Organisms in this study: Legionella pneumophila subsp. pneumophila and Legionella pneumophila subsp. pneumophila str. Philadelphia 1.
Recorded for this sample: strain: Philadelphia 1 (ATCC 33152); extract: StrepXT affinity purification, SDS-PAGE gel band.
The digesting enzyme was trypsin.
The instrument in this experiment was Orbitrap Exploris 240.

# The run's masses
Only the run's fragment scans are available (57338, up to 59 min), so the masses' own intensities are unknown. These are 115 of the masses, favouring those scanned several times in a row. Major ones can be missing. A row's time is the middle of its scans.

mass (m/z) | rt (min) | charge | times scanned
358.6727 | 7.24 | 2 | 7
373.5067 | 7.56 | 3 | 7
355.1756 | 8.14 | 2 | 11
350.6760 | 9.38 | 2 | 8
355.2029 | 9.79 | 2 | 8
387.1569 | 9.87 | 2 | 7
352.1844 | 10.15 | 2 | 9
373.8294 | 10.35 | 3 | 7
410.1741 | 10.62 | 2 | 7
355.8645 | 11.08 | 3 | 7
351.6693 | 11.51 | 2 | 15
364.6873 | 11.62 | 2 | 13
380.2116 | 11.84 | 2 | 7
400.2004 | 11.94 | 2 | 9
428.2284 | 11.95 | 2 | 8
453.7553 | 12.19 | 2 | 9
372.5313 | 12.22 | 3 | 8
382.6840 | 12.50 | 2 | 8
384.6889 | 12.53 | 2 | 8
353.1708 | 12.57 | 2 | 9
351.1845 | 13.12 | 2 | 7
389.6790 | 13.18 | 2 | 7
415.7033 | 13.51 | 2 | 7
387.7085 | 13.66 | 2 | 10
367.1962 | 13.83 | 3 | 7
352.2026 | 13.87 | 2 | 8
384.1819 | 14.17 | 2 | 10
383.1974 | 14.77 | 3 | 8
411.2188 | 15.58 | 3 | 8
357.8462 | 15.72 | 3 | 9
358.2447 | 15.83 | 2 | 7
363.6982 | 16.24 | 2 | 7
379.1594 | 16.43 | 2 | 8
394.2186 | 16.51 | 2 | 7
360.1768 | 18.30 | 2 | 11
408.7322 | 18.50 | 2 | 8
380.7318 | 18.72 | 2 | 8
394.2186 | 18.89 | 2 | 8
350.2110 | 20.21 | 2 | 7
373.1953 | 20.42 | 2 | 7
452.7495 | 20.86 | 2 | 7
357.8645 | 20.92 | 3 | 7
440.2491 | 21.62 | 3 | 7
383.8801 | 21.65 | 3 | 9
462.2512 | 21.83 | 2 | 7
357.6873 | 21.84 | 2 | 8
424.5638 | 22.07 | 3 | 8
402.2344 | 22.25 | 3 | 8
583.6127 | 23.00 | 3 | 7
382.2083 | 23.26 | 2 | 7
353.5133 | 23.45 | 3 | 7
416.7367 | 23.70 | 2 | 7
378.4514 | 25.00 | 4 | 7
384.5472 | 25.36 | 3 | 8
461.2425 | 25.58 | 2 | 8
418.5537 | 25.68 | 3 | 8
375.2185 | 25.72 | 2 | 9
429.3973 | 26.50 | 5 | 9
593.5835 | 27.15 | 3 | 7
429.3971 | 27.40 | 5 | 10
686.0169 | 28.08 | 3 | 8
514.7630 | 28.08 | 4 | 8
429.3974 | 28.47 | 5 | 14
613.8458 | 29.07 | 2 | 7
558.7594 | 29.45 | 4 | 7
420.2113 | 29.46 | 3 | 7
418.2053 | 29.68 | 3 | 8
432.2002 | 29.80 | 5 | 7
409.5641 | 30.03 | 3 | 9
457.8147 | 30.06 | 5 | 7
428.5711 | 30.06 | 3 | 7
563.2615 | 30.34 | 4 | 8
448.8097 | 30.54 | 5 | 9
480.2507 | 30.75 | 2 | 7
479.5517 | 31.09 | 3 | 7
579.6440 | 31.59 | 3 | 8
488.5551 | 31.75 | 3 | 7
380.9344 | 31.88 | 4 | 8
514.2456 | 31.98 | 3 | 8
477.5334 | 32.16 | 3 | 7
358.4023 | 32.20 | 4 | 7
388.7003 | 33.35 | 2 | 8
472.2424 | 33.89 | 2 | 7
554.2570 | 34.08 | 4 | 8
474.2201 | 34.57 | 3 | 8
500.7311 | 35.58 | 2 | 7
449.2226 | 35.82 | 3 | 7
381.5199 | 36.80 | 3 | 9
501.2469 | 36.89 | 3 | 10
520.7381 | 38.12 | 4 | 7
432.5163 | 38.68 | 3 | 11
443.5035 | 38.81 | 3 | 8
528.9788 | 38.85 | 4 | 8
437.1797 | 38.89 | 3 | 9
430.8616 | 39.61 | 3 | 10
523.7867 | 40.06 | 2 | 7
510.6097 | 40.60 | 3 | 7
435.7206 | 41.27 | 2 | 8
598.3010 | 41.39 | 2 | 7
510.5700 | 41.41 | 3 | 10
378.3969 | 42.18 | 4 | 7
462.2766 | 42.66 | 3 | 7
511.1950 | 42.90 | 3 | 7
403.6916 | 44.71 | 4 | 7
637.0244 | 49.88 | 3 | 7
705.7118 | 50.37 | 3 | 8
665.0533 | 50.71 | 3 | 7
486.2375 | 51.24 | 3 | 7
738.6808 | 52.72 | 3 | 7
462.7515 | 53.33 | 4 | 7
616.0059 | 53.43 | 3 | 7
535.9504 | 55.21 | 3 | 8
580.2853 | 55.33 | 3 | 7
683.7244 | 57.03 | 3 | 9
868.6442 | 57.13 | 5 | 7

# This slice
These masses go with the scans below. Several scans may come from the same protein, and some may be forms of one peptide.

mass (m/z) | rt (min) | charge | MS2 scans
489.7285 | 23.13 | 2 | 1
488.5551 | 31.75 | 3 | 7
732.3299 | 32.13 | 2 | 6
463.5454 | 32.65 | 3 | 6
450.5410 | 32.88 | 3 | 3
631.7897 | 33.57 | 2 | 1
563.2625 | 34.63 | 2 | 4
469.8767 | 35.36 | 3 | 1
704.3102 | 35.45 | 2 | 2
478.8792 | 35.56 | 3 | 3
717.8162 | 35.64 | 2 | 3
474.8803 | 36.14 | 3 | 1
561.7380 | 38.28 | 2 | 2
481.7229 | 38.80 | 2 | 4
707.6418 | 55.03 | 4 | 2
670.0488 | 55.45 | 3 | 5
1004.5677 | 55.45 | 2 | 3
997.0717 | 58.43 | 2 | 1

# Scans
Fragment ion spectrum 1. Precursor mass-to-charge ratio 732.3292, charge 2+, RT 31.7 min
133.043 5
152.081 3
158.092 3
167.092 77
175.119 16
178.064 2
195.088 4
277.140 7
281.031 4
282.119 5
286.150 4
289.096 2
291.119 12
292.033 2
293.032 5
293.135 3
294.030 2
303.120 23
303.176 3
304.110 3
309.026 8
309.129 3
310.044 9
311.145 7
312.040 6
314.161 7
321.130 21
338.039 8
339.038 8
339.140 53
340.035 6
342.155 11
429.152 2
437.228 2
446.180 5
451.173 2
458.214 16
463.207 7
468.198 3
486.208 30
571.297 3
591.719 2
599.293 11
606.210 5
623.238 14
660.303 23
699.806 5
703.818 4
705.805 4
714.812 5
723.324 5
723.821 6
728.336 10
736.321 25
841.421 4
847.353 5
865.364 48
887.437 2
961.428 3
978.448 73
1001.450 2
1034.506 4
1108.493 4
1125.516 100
Peptide candidates:
  GSH(cam)FIELC(cam)C(cam)QR (0.90)
Peak identities: 1125.516 y8, 978.448 y7, 339.140 b3, 865.364 y6, 486.208 b4, 736.321 y5, 660.303 y9++, 321.130 b3-H2O, 458.214 a4, 175.119 y1, 623.238 y4, 342.155 int(H(cam)F), 599.293 b5, 728.336 b6, 311.145 a3, 314.161 int(H(cam)F-CO), 463.207 y3, 723.821 prec-NH3++, 282.119 int(SH(cam)), 723.324 prec-H2O++, 446.180 y3-NH3, 133.043 Imm-C(cam), 847.353 y6-H2O, 606.210 y4-NH3, 841.421 b7, 286.150 y2-NH3, 1108.493 y8-NH3, 703.818 y10++, 303.176 y2, 571.297 a5, 158.092 y1-NH3, 468.198 b4-H2O, 961.428 y7-NH3, 1001.450 b8, 289.096 int(C(cam)Q)

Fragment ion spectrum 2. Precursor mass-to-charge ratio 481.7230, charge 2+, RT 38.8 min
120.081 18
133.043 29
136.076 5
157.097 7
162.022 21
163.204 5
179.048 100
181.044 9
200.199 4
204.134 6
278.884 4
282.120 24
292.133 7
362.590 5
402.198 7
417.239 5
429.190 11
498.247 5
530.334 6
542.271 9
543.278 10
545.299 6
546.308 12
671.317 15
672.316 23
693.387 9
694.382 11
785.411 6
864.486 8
Peptide candidates:
  GSHFIELC(cam) (0.99)
Peak identities: 179.048 y1, 133.043 Imm-C(cam), 282.120 b3, 120.081 Imm-F, 671.317 b6, 429.190 b4, 542.271 b5, 292.133 y2

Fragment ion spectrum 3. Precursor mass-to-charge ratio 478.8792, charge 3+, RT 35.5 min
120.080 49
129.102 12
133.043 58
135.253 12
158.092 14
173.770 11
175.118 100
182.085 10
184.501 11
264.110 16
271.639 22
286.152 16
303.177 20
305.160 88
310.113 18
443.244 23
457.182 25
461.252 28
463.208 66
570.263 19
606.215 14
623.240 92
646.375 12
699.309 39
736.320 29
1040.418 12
Relative to scan 1, the neutral mass is about 29.03 Da lighter. Recurring here: scan 1's y1, y2, y3, y4 and y5. Moved by the same mass: scan 1's b3 to 310.113, b4 to 457.182, b5 to 570.263, b6 to 699.309.
Peptide candidates:
  (fo)-GSHFIELC(cam)C(cam)QR (0.65)
  GS(fo)HFIELC(cam)C(cam)QR (0.25)
The peaks do not settle the modification site.
Peak identities for the first candidate: 175.118 y1, 623.240 y4, 463.208 y3, 133.043 Imm-C(cam), 120.080 Imm-F, 699.309 b6, 736.320 y5, 457.182 b4, 303.177 y2, 570.263 b5, 310.113 b3, 286.152 y2-NH3, 158.092 y1-NH3, 606.215 y4-NH3

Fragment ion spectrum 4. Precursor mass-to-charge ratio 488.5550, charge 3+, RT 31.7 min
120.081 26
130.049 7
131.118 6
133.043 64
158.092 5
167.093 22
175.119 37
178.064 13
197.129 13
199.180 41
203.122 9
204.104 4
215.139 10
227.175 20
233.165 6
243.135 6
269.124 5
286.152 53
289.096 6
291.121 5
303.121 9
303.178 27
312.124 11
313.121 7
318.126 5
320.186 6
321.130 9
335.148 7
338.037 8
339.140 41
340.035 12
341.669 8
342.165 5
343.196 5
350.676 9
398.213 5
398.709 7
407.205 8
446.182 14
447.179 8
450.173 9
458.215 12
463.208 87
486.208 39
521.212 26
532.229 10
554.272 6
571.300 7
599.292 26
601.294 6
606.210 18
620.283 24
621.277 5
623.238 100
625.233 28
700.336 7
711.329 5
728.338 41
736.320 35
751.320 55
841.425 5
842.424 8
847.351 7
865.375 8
The same neutral mass as scan 1, in a different charge state and at about the same time. A modification may sit on another residue here, which would move the fragments between the two sites. Recurring here: that scan's b6, b7, y1, y2, y3, y4, y5 and y6.
Peptide candidates:
  (cam)-GSHFIELC(cam)C(cam)QR (0.60)
  GSH(cam)FIELC(cam)C(cam)QR (0.15)
The peaks do not settle the modification site.
Peak identities for the first candidate: 623.238 y4, 463.208 y3, 133.043 Imm-C(cam), 286.152 y2-NH3, 728.338 b6, 339.140 b3, 486.208 b4, 175.119 y1, 736.320 y5, 303.178 y2, 599.292 b5, 120.081 Imm-F, 606.210 y4-NH3, 446.182 y3-NH3, 458.215 a4, 312.124 y4++, 215.139 int(IE-CO), 321.130 b3-H2O, 865.375 y6, 700.336 a6, 571.300 a5, 847.351 y6-H2O, 243.135 int(IE), 289.096 int(C(cam)Q), 841.425 b7, 158.092 y1-NH3

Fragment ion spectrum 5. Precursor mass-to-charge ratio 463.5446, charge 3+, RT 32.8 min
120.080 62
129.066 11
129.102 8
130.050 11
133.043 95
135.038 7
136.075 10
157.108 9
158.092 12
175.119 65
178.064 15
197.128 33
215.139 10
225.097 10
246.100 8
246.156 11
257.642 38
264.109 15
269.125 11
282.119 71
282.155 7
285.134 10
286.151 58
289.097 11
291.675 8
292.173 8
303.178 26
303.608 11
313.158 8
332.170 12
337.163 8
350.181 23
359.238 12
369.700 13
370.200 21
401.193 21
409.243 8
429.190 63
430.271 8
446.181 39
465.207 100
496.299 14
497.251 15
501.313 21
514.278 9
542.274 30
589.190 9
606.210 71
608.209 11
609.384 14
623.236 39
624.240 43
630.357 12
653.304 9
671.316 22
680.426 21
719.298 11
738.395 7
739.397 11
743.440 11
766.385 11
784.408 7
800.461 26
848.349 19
Relative to scan 1, the neutral mass is about 75.03 Da lighter. The peaks in common include that scan's y1, y2 and y4. Moved by the same mass: that scan's b6 to 653.304, b7 to 766.385.
Peptide candidates:
  GSHFIE(-h2o)LC(cam)C(cam)QR (0.80)
Peak identities: 133.043 Imm-C(cam), 606.210 y4-NH3, 282.119 b3, 175.119 y1, 429.190 b4, 120.080 Imm-F, 286.151 y2-NH3, 446.181 y3-NH3, 623.236 y4, 542.274 b5, 303.178 y2, 401.193 a4, 264.109 b3-H2O, 158.092 y1-NH3, 766.385 b7, 303.608 y4-NH3++, 719.298 y5-NH3, 289.097 int(C(cam)Q), 285.134 int(HF), 225.097 int(SH), 653.304 b6, 514.278 a5, 157.108 y1-H2O, 738.395 a7

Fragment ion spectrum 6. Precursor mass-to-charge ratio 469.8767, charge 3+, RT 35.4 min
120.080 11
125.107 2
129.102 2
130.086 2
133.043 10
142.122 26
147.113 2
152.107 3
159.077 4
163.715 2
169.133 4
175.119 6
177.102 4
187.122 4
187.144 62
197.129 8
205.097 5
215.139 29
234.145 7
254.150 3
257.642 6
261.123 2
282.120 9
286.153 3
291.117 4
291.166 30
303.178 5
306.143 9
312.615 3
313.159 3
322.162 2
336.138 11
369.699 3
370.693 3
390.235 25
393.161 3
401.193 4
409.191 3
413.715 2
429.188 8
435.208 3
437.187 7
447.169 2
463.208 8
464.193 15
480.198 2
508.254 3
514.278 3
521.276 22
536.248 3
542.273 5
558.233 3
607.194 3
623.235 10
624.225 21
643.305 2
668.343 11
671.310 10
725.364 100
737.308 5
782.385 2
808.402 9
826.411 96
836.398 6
Against scan 2, this peptide measures about 445.18 Da heavier. Recurring here: that scan's b3, b4, b5 and b6. Moved by the same mass: that scan's y1 to 624.225 (y4 here), y2 to 737.308 (y5 here).
Peptide candidates:
  GSHFIELC(cam)C(cam)Q(deam)R (0.90)
Peak identities: 624.225 y4, 464.193 y3, 120.080 Imm-F, 133.043 Imm-C(cam), 671.310 b6, 282.120 b3, 429.188 b4, 175.119 y1, 542.273 b5, 737.308 y5, 401.193 a4, 514.278 a5, 286.153 y2-H2O, 312.615 y4++, 607.194 y4-NH3, 447.169 y3-NH3

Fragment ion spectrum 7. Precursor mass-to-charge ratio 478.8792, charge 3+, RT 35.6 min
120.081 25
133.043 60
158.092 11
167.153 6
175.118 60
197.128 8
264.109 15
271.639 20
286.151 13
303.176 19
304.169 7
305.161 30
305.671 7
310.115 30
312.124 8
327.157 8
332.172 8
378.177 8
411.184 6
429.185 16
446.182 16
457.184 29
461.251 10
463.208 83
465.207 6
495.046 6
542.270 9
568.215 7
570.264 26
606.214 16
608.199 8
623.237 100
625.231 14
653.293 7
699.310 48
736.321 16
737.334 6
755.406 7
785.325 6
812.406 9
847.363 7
Against scan 1, this peptide measures about 29.03 Da lighter. Shared peaks include scan 1's y1, y2, y3, y4 and y5. Shifted by that mass: scan 1's b3 to 310.115, b4 to 457.184, b5 to 570.264, b6 to 699.310, b7 to 812.406.
Peptide candidates:
  (fo)-GSHFIELC(cam)C(cam)QR (0.65)
  GS(fo)HFIELC(cam)C(cam)QR (0.20)
The peaks do not settle the modification site.
Peak identities for the first candidate: 623.237 y4, 463.208 y3, 133.043 Imm-C(cam), 175.118 y1, 699.310 b6, 310.115 b3, 457.184 b4, 570.264 b5, 120.081 Imm-F, 303.176 y2, 429.185 a4, 736.321 y5, 606.214 y4-NH3, 446.182 y3-NH3, 286.151 y2-NH3, 158.092 y1-NH3, 812.406 b7, 542.270 a5, 312.124 y4++, 847.363 y6-H2O

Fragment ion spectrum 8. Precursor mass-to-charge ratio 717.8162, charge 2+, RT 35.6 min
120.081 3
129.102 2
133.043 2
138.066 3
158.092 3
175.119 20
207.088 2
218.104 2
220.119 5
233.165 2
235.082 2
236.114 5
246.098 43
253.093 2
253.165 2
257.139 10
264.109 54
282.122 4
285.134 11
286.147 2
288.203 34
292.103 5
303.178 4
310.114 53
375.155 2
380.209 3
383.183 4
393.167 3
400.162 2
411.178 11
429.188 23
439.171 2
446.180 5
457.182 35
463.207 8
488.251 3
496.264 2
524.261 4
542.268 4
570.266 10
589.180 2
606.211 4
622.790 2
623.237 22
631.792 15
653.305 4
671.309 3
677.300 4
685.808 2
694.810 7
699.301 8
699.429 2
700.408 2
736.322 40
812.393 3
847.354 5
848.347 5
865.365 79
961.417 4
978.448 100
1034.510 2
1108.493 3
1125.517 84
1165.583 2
Peptide candidates:
  (fo)-GSHFIELC(cam)C(cam)QR (0.45)
  GS(fo)HFIELC(cam)C(cam)QR (0.45)
The peaks do not settle the modification site.
Peak identities for the first candidate: 978.448 y7, 1125.517 y8, 865.365 y6, 310.114 b3, 736.322 y5, 457.182 b4, 429.188 a4, 623.237 y4, 175.119 y1, 631.792 y9++, 285.134 int(HF), 257.139 int(HF-CO), 570.266 b5, 463.207 y3, 446.180 y3-NH3, 847.354 y6-H2O, 292.103 b3-H2O, 606.211 y4-NH3, 282.122 a3, 542.268 a5, 303.178 y2, 961.417 y7-NH3, 1108.493 y8-NH3, 158.092 y1-NH3, 812.393 b7, 120.081 Imm-F, 133.043 Imm-C(cam), 439.171 b4-H2O, 622.790 y9-H2O++

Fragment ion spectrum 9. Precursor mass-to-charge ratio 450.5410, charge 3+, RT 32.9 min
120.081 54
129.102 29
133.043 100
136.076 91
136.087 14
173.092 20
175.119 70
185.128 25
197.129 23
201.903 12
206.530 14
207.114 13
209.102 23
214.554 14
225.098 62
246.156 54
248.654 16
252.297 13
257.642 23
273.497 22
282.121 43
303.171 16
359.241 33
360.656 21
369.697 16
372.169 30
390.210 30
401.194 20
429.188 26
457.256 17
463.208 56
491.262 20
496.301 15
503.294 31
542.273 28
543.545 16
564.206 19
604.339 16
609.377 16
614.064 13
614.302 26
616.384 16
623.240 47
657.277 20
Relative to scan 1, this peptide measures about 114.04 Da lighter. Recurring here: scan 1's y1, y3 and y4. Shifted by that mass: scan 1's b3 to 225.098 (b2 here), b4 to 372.169 (b3 here), b6 to 614.302 (b5 here).
Peptide candidates:
  SHFIELC(cam)C(cam)QR (0.99)
Peak identities: 133.043 Imm-C(cam), 175.119 y1, 225.098 b2, 463.208 y3, 120.081 Imm-F, 623.240 y4, 372.169 b3, 614.302 b5

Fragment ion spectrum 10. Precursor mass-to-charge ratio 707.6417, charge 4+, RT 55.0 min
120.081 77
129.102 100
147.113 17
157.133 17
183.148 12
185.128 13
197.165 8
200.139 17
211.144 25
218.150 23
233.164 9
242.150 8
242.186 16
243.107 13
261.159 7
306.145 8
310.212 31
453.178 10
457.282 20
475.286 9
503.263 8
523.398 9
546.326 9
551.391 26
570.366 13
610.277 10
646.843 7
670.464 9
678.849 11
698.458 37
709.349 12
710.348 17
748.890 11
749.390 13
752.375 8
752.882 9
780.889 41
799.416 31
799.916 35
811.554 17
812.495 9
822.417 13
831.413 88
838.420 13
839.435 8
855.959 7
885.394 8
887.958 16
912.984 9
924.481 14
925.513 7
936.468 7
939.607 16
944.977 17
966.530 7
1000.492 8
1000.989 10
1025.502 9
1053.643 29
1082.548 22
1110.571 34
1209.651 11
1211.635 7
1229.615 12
Peptide candidates:
  KIPLVFLQNITGFM(ox)VGSKYEASGIAK (0.99)
Peak identities: 129.102 y1-H2O, 831.413 y16++, 120.081 Imm-F, 780.889 y15++, 698.458 b6, 799.916 y16-CH4SO++ isotope, 1110.571 y11, 799.416 y16-CH4SO++, 310.212 int(PLV), 1053.643 b9, 551.391 b5, 211.144 int(IP), 218.150 y2, 457.282 y5-H2O, 811.554 b7, 944.977 y18++, 147.113 y1, 157.133 int(IA-CO), 200.139 y2-H2O, 939.607 b8, 242.186 b2, 887.958 y17++, 243.107 int(QN), 185.128 int(IA), 570.366 int(PLVFL), 822.417 y16-H2O++, 749.390 y15-CH4SO++ isotope, 838.420 y8, 183.148 int(IP-CO), 748.890 y15-CH4SO++, 678.849 y13++, 1209.651 y12, 1000.989 y19-NH3++ isotope, 453.178 int(TGFM(ox)), 523.398 a5, 670.464 a6, 546.326 y6, 233.164 int(FL-CO), 475.286 y5, 752.882 y14++ isotope, 242.150 int(LQ), 306.145 int(TGF), 1000.492 y19-NH3++, 503.263 int(FLQN), 752.375 y14++, 936.468 y18-NH3++, 966.530 y9, 855.959 y17-CH4SO++, 261.159 int(FL), 1211.635 b22-H2O++, 646.843 y13-CH4SO++

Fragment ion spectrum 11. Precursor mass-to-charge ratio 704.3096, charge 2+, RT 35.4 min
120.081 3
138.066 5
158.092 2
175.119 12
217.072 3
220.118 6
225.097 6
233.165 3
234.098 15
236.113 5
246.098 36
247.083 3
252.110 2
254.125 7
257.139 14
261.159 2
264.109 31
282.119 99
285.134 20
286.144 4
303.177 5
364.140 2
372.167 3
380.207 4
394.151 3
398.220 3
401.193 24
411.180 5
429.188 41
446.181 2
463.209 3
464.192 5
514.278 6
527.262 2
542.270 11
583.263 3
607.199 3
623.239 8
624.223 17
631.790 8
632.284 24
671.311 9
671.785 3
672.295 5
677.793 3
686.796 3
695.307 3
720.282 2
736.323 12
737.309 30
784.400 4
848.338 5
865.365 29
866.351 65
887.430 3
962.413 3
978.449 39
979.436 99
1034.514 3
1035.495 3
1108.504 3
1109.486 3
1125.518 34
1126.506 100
The same neutral mass as scan 6, at another charge and at about the same time. The peaks in common include scan 6's b3, b4, b5, b6, y1, y3, y4 and y5.
Peptide candidates:
  GSHFIELC(cam)C(cam)Q(deam)R (0.99)
Peak identities: 1126.506 y8, 282.119 b3, 979.436 y7, 866.351 y6, 429.188 b4, 264.109 b3-H2O, 737.309 y5, 632.284 y9++, 401.193 a4, 285.134 int(HF), 624.223 y4, 257.139 int(HF-CO), 175.119 y1, 542.270 b5, 671.311 b6, 254.125 a3, 225.097 int(SH), 514.278 a5, 848.338 y6-H2O, 464.192 y3, 411.180 b4-H2O, 784.400 b7, 233.165 int(FI-CO), 120.081 Imm-F, 398.220 int(HFI), 962.413 y7-NH3, 695.307 prec-H2O++, 1108.504 y8-H2O, 607.199 y4-NH3, 1109.486 y8-NH3, 372.167 int(SHF), 527.262 int(HFIE), 261.159 int(FI), 446.181 y3-H2O, 158.092 y1-NH3, 720.282 y5-NH3

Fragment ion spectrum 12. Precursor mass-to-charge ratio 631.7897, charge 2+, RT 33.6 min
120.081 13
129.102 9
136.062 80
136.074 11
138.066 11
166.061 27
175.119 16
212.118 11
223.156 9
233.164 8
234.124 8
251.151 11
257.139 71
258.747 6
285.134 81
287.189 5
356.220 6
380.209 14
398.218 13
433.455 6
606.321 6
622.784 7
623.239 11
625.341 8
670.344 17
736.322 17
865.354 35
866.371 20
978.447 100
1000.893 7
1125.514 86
Compared with scan 9, the neutral mass is about 87.04 Da lighter. Recurring here: scan 9's y1 and y4. Moved by the same mass: that scan's b3 to 285.134 (b2 here).
Peptide candidates:
  HFIELC(cam)C(cam)QR (0.99)
Peak identities: 978.447 y7, 1125.514 y8, 285.134 b2, 257.139 a2, 736.322 y5, 175.119 y1, 380.209 b3-H2O, 120.081 Imm-F, 398.218 b3, 623.239 y4, 622.784 prec-H2O++, 356.220 int(IEL)

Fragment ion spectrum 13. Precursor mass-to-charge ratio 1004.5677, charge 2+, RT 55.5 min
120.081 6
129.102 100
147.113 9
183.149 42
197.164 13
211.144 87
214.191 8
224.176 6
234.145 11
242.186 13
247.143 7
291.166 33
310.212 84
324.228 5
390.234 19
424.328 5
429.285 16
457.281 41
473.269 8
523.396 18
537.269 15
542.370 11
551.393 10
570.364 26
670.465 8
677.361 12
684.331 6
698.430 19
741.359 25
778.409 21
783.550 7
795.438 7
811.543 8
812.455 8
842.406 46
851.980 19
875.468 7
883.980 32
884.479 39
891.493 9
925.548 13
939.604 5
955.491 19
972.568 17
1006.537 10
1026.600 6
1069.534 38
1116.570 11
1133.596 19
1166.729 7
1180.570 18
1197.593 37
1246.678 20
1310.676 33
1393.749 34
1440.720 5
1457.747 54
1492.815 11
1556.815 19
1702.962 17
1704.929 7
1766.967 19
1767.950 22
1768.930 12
Against scan 10, this peptide measures about 819.42 Da lighter. Recurring here: scan 10's b2, b5, b7, b8 and y1. Shifted by that mass: scan 10's y12 to 390.234 (y4 here).
Peptide candidates:
  KIPLVFLQNITGFM(ox)VGSK (0.99)
Peak identities: 129.102 y1-H2O, 310.212 int(PLV), 1457.747 y13, 842.406 y8, 457.281 int(PLVF), 884.479 y16++ isotope, 1069.534 y10, 1197.593 y11, 1393.749 y13-CH4SO, 291.166 y3, 1310.676 y12, 883.980 y16++, 570.364 int(PLVFL), 741.359 y7, 778.409 y8-CH4SO, 1246.678 y12-CH4SO, 955.491 y9, 1556.815 y14, 390.234 y4, 851.980 y16-CH4SO++, 1133.596 y11-CH4SO, 523.396 a5, 1180.570 y11-NH3, 1702.962 y16-CH4SO, 972.568 prec-CH4SO++, 537.269 y5, 242.186 b2, 677.361 y7-CH4SO, 1492.815 y14-CH4SO, 234.145 y2, 551.393 b5, 891.493 y9-CH4SO, 147.113 y1, 473.269 y5-CH4SO, 214.191 a2, 811.543 b7, 783.550 a7, 1166.729 b10, 875.468 y16-NH3++, 120.081 Imm-F, 684.331 y6, 224.176 b2-H2O, 939.604 b8, 1440.720 y13-NH3, 324.228 int(IPL)

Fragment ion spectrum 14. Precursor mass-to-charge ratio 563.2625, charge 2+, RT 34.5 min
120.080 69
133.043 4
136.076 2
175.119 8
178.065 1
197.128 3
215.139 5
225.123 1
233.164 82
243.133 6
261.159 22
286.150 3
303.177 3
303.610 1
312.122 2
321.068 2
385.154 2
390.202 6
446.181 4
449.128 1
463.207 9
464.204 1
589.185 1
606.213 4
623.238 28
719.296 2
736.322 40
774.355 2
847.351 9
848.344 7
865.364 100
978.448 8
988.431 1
Compared with scan 12, this peptide measures about 137.05 Da lighter. Recurring here: scan 12's y1, y4, y5 and y7. Moved by the same mass: scan 12's b3 to 261.159 (b2 here).
Peptide candidates:
  FIELC(cam)C(cam)QR (0.99)
Peak identities: 865.364 y6, 233.164 a2, 120.080 Imm-F, 736.322 y5, 623.238 y4, 261.159 b2, 847.351 y6-H2O, 463.207 y3, 978.448 y7, 175.119 y1, 848.344 y6-NH3, 390.202 b3, 243.133 int(IE), 215.139 int(IE-CO), 446.181 y3-NH3, 133.043 Imm-C(cam), 606.213 y4-NH3, 303.177 y2, 286.150 y2-NH3, 312.122 y4++, 719.296 y5-NH3, 321.068 int(C(cam)C(cam)), 225.123 int(IE-H2O), 303.610 y4-NH3++, 449.128 int(C(cam)C(cam)Q)

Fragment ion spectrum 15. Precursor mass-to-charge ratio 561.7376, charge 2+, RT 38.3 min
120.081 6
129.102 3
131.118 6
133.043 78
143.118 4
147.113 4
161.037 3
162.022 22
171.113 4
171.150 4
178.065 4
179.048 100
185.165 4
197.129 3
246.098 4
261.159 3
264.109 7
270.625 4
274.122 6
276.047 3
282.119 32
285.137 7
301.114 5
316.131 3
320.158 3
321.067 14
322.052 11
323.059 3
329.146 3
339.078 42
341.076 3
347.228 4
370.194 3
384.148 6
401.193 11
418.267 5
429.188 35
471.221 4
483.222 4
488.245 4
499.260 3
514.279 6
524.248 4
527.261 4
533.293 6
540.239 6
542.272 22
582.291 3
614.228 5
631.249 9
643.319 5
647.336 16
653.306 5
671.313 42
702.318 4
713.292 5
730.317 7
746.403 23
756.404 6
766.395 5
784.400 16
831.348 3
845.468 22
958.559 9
Against scan 2, this peptide measures about 160.03 Da heavier. Shared peaks include scan 2's b3, b4, b5, b6 and y1.
Peptide candidates:
  GSHFIELC(cam)C(cam) (0.99)
Peak identities: 179.048 y1, 133.043 Imm-C(cam), 671.313 b6, 339.078 y2, 429.188 b4, 282.119 b3, 542.272 b5, 784.400 b7, 321.067 y2-H2O, 401.193 a4, 264.109 b3-H2O, 756.404 a7, 514.279 a5, 274.122 int(LC(cam)), 120.081 Imm-F, 643.319 a6, 653.306 b6-H2O, 527.261 int(HFIE), 161.037 y1-H2O, 261.159 int(FI)

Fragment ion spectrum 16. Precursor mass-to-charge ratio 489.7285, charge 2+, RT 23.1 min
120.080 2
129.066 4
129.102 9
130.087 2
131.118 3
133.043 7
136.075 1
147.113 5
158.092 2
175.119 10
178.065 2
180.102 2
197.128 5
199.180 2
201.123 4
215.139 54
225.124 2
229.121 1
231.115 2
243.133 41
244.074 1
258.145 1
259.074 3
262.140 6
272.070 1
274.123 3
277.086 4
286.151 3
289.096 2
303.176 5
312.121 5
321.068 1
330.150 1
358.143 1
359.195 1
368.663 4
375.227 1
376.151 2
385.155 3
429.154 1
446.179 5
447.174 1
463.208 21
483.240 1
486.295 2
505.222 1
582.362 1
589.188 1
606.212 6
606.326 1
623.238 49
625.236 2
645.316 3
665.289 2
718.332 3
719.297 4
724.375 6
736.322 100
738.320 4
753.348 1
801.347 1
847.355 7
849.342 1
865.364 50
Compared with scan 14, the neutral mass is about 147.07 Da lighter. Recurring here: scan 14's y1, y2, y3, y4, y4++, y5 and y6. Moved by the same mass: that scan's b3 to 243.133 (b2 here).
Peptide candidates:
  IELC(cam)C(cam)QR (0.99)
Peak identities: 736.322 y5, 215.139 a2, 865.364 y6, 623.238 y4, 243.133 b2, 463.208 y3, 175.119 y1, 847.355 y6-H2O, 133.043 Imm-C(cam), 606.212 y4-NH3, 446.179 y3-NH3, 303.176 y2, 312.121 y4++, 719.297 y5-NH3, 368.663 y5++, 286.151 y2-NH3, 274.123 int(LC(cam)), 289.096 int(C(cam)Q), 225.124 b2-H2O, 158.092 y1-NH3, 321.068 int(C(cam)C(cam))

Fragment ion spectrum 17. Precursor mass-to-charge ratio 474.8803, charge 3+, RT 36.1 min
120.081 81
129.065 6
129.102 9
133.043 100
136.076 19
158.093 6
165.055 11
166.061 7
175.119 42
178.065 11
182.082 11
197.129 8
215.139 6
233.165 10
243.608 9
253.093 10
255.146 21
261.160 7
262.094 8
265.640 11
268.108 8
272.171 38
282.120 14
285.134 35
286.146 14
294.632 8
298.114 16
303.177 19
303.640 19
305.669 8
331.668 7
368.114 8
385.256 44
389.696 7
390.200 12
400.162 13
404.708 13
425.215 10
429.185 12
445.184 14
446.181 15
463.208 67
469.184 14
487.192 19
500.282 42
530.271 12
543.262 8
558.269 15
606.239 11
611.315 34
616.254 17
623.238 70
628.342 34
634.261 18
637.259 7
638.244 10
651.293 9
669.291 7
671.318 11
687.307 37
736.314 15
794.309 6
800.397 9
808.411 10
Relative to scan 1, this peptide measures about 41.02 Da lighter. Shared peaks include that scan's y1, y2, y3, y4 and y5. Shifted by that mass: that scan's b3 to 298.114, b4 to 445.184, b5 to 558.269, b6 to 687.307, b7 to 800.397.
Peptide candidates:
  GSH(ox)FIELC(cam)C(cam)QR (0.70)
Peak identities: 133.043 Imm-C(cam), 120.081 Imm-F, 623.238 y4, 463.208 y3, 175.119 y1, 687.307 b6, 303.177 y2, 616.254 b10-NH3++, 298.114 b3, 558.269 b5, 446.181 y3-NH3, 736.314 y5, 286.146 y2-NH3, 445.184 b4, 390.200 int(FIE), 530.271 a5, 800.397 b7, 669.291 b6-H2O, 158.093 y1-NH3

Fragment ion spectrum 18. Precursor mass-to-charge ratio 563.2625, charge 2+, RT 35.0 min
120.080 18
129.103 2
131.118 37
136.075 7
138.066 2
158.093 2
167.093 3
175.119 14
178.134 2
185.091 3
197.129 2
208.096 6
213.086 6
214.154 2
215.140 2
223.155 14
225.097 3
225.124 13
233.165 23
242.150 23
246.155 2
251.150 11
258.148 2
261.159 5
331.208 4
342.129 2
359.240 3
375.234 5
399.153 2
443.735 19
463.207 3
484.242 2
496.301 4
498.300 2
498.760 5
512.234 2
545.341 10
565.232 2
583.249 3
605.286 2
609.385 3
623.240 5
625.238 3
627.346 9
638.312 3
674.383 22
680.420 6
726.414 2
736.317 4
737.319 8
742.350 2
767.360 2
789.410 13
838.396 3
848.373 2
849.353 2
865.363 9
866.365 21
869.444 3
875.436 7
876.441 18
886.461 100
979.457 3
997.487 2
The same precursor as scan 14. The peaks in common include scan 14's b2, y1, y3, y4, y5 and y6.
Peptide candidates:
  FIELC(cam)C(cam)QR (0.80)
Peak identities: 233.165 a2, 120.080 Imm-F, 175.119 y1, 865.363 y6, 623.240 y4, 261.159 b2, 736.317 y5, 463.207 y3, 158.093 y1-NH3

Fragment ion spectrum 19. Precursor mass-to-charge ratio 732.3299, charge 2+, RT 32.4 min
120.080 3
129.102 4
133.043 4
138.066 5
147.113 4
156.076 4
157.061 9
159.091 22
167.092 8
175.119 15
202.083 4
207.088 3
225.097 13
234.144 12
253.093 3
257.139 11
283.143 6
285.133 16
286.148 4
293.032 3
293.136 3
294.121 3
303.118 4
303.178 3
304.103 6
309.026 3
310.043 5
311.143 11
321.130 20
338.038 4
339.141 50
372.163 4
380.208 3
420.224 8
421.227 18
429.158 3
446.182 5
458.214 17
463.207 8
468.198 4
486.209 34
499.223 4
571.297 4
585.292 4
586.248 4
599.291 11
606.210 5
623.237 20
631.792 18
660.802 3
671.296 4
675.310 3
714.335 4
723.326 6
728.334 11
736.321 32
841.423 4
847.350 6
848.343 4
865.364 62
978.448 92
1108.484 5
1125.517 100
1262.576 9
Same precursor as scan 1. A modification may sit on another residue here, which would move the fragments between the two sites. Recurring here: that scan's y1, y2, y3, y4, y5, y6, y7 and y8.
Peptide candidates:
  (cam)-GSHFIELC(cam)C(cam)QR (0.90)
Peak identities: 1125.517 y8, 978.448 y7, 865.364 y6, 339.141 b3, 486.209 b4, 736.321 y5, 623.237 y4, 321.130 b3-H2O, 631.792 y9++, 458.214 a4, 285.133 int(HF), 175.119 y1, 225.097 int(SH), 728.334 b6, 257.139 int(HF-CO), 311.143 a3, 599.291 b5, 1262.576 y9, 463.207 y3, 847.350 y6-H2O, 723.326 prec-H2O++, 446.182 y3-NH3, 606.210 y4-NH3, 1108.484 y8-NH3, 372.163 int(SHF), 286.148 y2-NH3, 202.083 b2, 571.297 a5, 133.043 Imm-C(cam), 848.343 y6-NH3, 841.423 b7, 468.198 b4-H2O, 120.080 Imm-F, 303.178 y2, 675.310 y10++, 207.088 int(SH-H2O)

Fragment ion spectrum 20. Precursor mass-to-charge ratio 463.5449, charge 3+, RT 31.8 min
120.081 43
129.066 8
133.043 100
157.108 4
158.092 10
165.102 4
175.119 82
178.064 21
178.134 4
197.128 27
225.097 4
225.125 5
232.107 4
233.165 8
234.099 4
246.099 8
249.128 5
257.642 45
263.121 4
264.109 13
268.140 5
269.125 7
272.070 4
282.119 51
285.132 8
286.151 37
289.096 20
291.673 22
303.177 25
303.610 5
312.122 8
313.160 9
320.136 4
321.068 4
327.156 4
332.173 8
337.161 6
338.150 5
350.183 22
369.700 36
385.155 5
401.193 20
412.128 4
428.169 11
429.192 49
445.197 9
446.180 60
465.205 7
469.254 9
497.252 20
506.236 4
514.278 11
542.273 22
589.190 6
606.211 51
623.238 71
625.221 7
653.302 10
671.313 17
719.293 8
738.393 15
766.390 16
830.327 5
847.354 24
Relative to scan 1, this peptide measures about 75.03 Da lighter. The peaks in common include scan 1's y1, y2 and y4. Moved by the same mass: scan 1's b6 to 653.302, b7 to 766.390.
Peptide candidates:
  GSHFIE(-h2o)LC(cam)C(cam)QR (0.85)
Peak identities: 133.043 Imm-C(cam), 175.119 y1, 623.238 y4, 446.180 y3-NH3, 606.211 y4-NH3, 282.119 b3, 429.192 b4, 120.081 Imm-F, 286.151 y2-NH3, 197.128 int(IE(-h2o)-CO), 303.177 y2, 847.354 y6, 542.273 b5, 401.193 a4, 289.096 int(C(cam)Q), 766.390 b7, 738.393 a7, 264.109 b3-H2O, 514.278 a5, 158.092 y1-NH3, 653.302 b6, 445.197 y3-H2O, 285.132 int(HF), 719.293 y5-NH3, 312.122 y4++, 303.610 y4-NH3++, 385.155 int(E(-h2o)LC(cam)), 830.327 y6-NH3, 225.125 int(IE(-h2o)), 327.156 b6++, 321.068 int(C(cam)C(cam)), 232.107 y3++, 157.108 y1-H2O, 225.097 int(SH)

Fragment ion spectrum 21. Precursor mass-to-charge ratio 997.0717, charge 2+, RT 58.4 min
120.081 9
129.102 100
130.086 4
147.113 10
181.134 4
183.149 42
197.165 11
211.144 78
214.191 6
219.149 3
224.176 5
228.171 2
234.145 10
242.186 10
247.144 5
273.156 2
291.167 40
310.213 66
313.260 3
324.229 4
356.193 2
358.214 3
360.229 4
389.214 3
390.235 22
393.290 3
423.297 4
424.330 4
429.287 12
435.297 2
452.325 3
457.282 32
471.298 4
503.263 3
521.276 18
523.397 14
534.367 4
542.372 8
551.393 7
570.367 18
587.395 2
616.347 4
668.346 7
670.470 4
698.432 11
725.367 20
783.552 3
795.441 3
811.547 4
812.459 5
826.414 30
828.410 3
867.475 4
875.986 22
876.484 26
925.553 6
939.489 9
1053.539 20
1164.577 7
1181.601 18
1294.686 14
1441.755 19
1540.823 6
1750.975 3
Peptide candidates:
  KIPLVFLQNITGFMVGSK picked at isotope +1 (0.99)
Peak identities: 129.102 y1-H2O, 211.144 int(IP), 310.213 int(PLV), 183.149 int(IP-CO), 291.167 y3, 457.282 int(PLVF), 826.414 y8, 876.484 y16++ isotope, 875.986 y16++, 390.235 y4, 725.367 y7, 1053.539 y10, 1441.755 y13, 570.367 int(PLVFL), 1181.601 y11, 521.276 y5, 1294.686 y12, 523.397 a5, 234.145 y2, 242.186 b2, 147.113 y1, 120.081 Imm-F, 1164.577 y11-NH3, 551.393 b5, 668.346 y6, 1540.823 y14, 214.191 a2, 224.176 b2-H2O, 247.144 int(VF), 324.229 int(IPL), 424.330 a4, 130.086 y1-NH3, 534.367 b5-NH3, 423.297 int(IPLV), 360.229 int(LVF), 867.475 y16-NH3++, 811.547 b7, 783.552 a7, 503.263 y5-H2O, 452.325 b4, 219.149 int(VF-CO), 356.193 int(LQN), 435.297 b4-NH3, 273.156 y3-H2O

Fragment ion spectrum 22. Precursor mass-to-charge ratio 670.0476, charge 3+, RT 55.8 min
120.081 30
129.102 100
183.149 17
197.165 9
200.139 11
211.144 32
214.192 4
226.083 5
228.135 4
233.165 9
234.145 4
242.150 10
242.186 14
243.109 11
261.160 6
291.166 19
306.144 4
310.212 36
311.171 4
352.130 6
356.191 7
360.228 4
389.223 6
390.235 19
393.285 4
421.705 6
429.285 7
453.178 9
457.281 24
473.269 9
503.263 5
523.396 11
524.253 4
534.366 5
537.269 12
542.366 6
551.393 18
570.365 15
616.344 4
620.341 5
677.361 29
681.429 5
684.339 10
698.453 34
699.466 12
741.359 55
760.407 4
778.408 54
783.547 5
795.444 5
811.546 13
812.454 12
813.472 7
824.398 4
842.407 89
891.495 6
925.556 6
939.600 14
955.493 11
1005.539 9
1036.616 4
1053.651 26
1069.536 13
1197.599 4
The same neutral mass as scan 13, at another charge and at about the same time. The peaks in common include scan 13's y4, y5, y6, y7, y8, y9, y10 and y11.
Peptide candidates:
  KIPLVFLQNITGFM(ox)VGSK (0.99)
Peak identities: 129.102 y1-H2O, 842.407 y8, 741.359 y7, 778.408 y8-CH4SO, 310.212 int(PLV), 698.453 b6, 211.144 int(IP), 120.081 Imm-F, 677.361 y7-CH4SO, 1053.651 b9, 457.281 int(PLVF), 390.235 y4, 291.166 y3, 551.393 b5, 183.149 int(IP-CO), 570.365 int(PLVFL), 939.600 b8, 242.186 b2, 811.546 b7, 1069.536 y10, 537.269 y5, 200.139 int(NI-CO), 243.109 int(QN), 523.396 a5, 955.493 y9, 684.339 y6, 242.150 int(LQ), 233.165 int(FL-CO), 1005.539 y10-CH4SO, 453.178 int(TGFM(ox)), 473.269 y5-CH4SO, 356.191 int(LQN), 261.160 int(FL), 421.705 y8++, 352.130 int(GFM(ox)), 891.495 y9-CH4SO, 783.547 a7, 503.263 int(FLQN), 620.341 y6-CH4SO, 534.366 b5-NH3, 681.429 b6-NH3, 360.228 int(LVF), 1036.616 b9-NH3, 214.192 a2, 1197.599 y11, 824.398 y8-H2O, 228.135 int(NI), 234.145 y2, 306.144 int(TGF)

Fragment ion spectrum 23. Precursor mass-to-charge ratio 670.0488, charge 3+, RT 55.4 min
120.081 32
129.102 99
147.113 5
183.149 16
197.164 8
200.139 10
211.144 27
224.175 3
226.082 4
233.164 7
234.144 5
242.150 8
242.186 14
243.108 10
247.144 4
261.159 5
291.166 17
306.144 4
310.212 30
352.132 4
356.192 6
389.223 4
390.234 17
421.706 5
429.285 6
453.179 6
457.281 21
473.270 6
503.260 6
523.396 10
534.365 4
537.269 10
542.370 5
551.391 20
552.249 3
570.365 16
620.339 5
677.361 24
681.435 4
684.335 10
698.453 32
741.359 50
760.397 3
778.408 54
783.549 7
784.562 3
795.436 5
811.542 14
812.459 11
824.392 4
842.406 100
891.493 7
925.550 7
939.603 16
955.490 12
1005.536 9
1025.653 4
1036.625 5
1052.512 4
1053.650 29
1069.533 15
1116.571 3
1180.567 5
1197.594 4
Same precursor as scan 22 and at about the same time. Recurring here: scan 22's y5, y6, y7, y8, y8++, y9, y10 and y11.
Peptide candidates:
  KIPLVFLQNITGFM(ox)VGSK (0.99)
Peak identities: 842.406 y8, 129.102 y1-H2O, 778.408 y8-CH4SO, 741.359 y7, 698.453 b6, 120.081 Imm-F, 310.212 int(PLV), 1053.650 b9, 211.144 int(IP), 677.361 y7-CH4SO, 457.281 int(PLVF), 551.391 b5, 291.166 y3, 390.234 y4, 570.365 int(PLVFL), 183.149 int(IP-CO), 939.603 b8, 1069.533 y10, 242.186 b2, 811.542 b7, 955.490 y9, 537.269 y5, 684.335 y6, 523.396 a5, 243.108 int(QN), 1005.536 y10-CH4SO, 242.150 int(LQ), 783.549 a7, 891.493 y9-CH4SO, 233.164 int(FL-CO), 453.179 int(TGFM(ox)), 503.260 int(FLQN), 473.270 y5-CH4SO, 356.192 int(LQN), 1036.625 b9-NH3, 261.159 int(FL), 421.706 y8++, 620.339 y6-CH4SO, 147.113 y1, 1180.567 y11-NH3, 234.144 y2, 534.365 b5-NH3, 824.392 y8-H2O, 681.435 b6-NH3, 306.144 int(TGF), 352.132 int(GFM(ox)), 247.144 int(VF), 1052.512 y10-NH3, 1197.594 y11, 1025.653 a9, 224.175 b2-H2O

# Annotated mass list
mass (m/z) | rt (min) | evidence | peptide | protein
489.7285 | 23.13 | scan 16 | IELC(cam)C(cam)QR | Propionyl CoA carboxylase beta subunit (Q5ZUH1)
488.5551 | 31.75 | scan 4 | (cam)-GSHFIELC(cam)C(cam)QR (uncertain) | Propionyl CoA carboxylase beta subunit (Q5ZUH1), if the peptide is right
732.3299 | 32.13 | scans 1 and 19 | GSH(cam)FIELC(cam)C(cam)QR | Propionyl CoA carboxylase beta subunit (Q5ZUH1)
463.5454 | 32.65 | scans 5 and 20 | GSHFIE(-h2o)LC(cam)C(cam)QR | Propionyl CoA carboxylase beta subunit (Q5ZUH1)
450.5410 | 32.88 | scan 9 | SHFIELC(cam)C(cam)QR | Propionyl CoA carboxylase beta subunit (Q5ZUH1)
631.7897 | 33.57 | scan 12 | HFIELC(cam)C(cam)QR | Propionyl CoA carboxylase beta subunit (Q5ZUH1)
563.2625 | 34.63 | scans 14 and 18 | FIELC(cam)C(cam)QR | Propionyl CoA carboxylase beta subunit (Q5ZUH1)
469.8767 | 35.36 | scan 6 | GSHFIELC(cam)C(cam)Q(deam)R | Propionyl CoA carboxylase beta subunit (Q5ZUH1)
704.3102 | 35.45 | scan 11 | GSHFIELC(cam)C(cam)Q(deam)R | Propionyl CoA carboxylase beta subunit (Q5ZUH1)
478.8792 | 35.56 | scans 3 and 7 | (fo)-GSHFIELC(cam)C(cam)QR (site uncertain) | Propionyl CoA carboxylase beta subunit (Q5ZUH1)
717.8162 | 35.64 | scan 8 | (fo)-GSHFIELC(cam)C(cam)QR (site uncertain) | Propionyl CoA carboxylase beta subunit (Q5ZUH1)
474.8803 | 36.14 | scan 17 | GSH(ox)FIELC(cam)C(cam)QR (uncertain) | Propionyl CoA carboxylase beta subunit (Q5ZUH1), if the peptide is right
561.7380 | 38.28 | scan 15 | GSHFIELC(cam)C(cam) | Propionyl CoA carboxylase beta subunit (Q5ZUH1)
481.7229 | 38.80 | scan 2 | GSHFIELC(cam) | Propionyl CoA carboxylase beta subunit (Q5ZUH1)
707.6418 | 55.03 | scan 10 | KIPLVFLQNITGFM(ox)VGSKYEASGIAK | Propionyl CoA carboxylase beta subunit (Q5ZUH1)
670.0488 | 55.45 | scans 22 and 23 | KIPLVFLQNITGFM(ox)VGSK | Propionyl CoA carboxylase beta subunit (Q5ZUH1)
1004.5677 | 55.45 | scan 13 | KIPLVFLQNITGFM(ox)VGSK | Propionyl CoA carboxylase beta subunit (Q5ZUH1)
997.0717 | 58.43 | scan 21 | KIPLVFLQNITGFMVGSK picked at isotope +1 | Propionyl CoA carboxylase beta subunit (Q5ZUH1)

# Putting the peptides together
- Scans 1, 2, 3, 6, 7, 8, 9, 10, 11, 12, 13, 14, 15, 16, 19, 20, 21, 22 and 23: 9 peptides of Propionyl CoA carboxylase beta subunit (lpg1827, Q5ZUH1). These scans cover residues 356-392 of its 535 residues. Scans 4, 5, 17 and 18 may belong here too.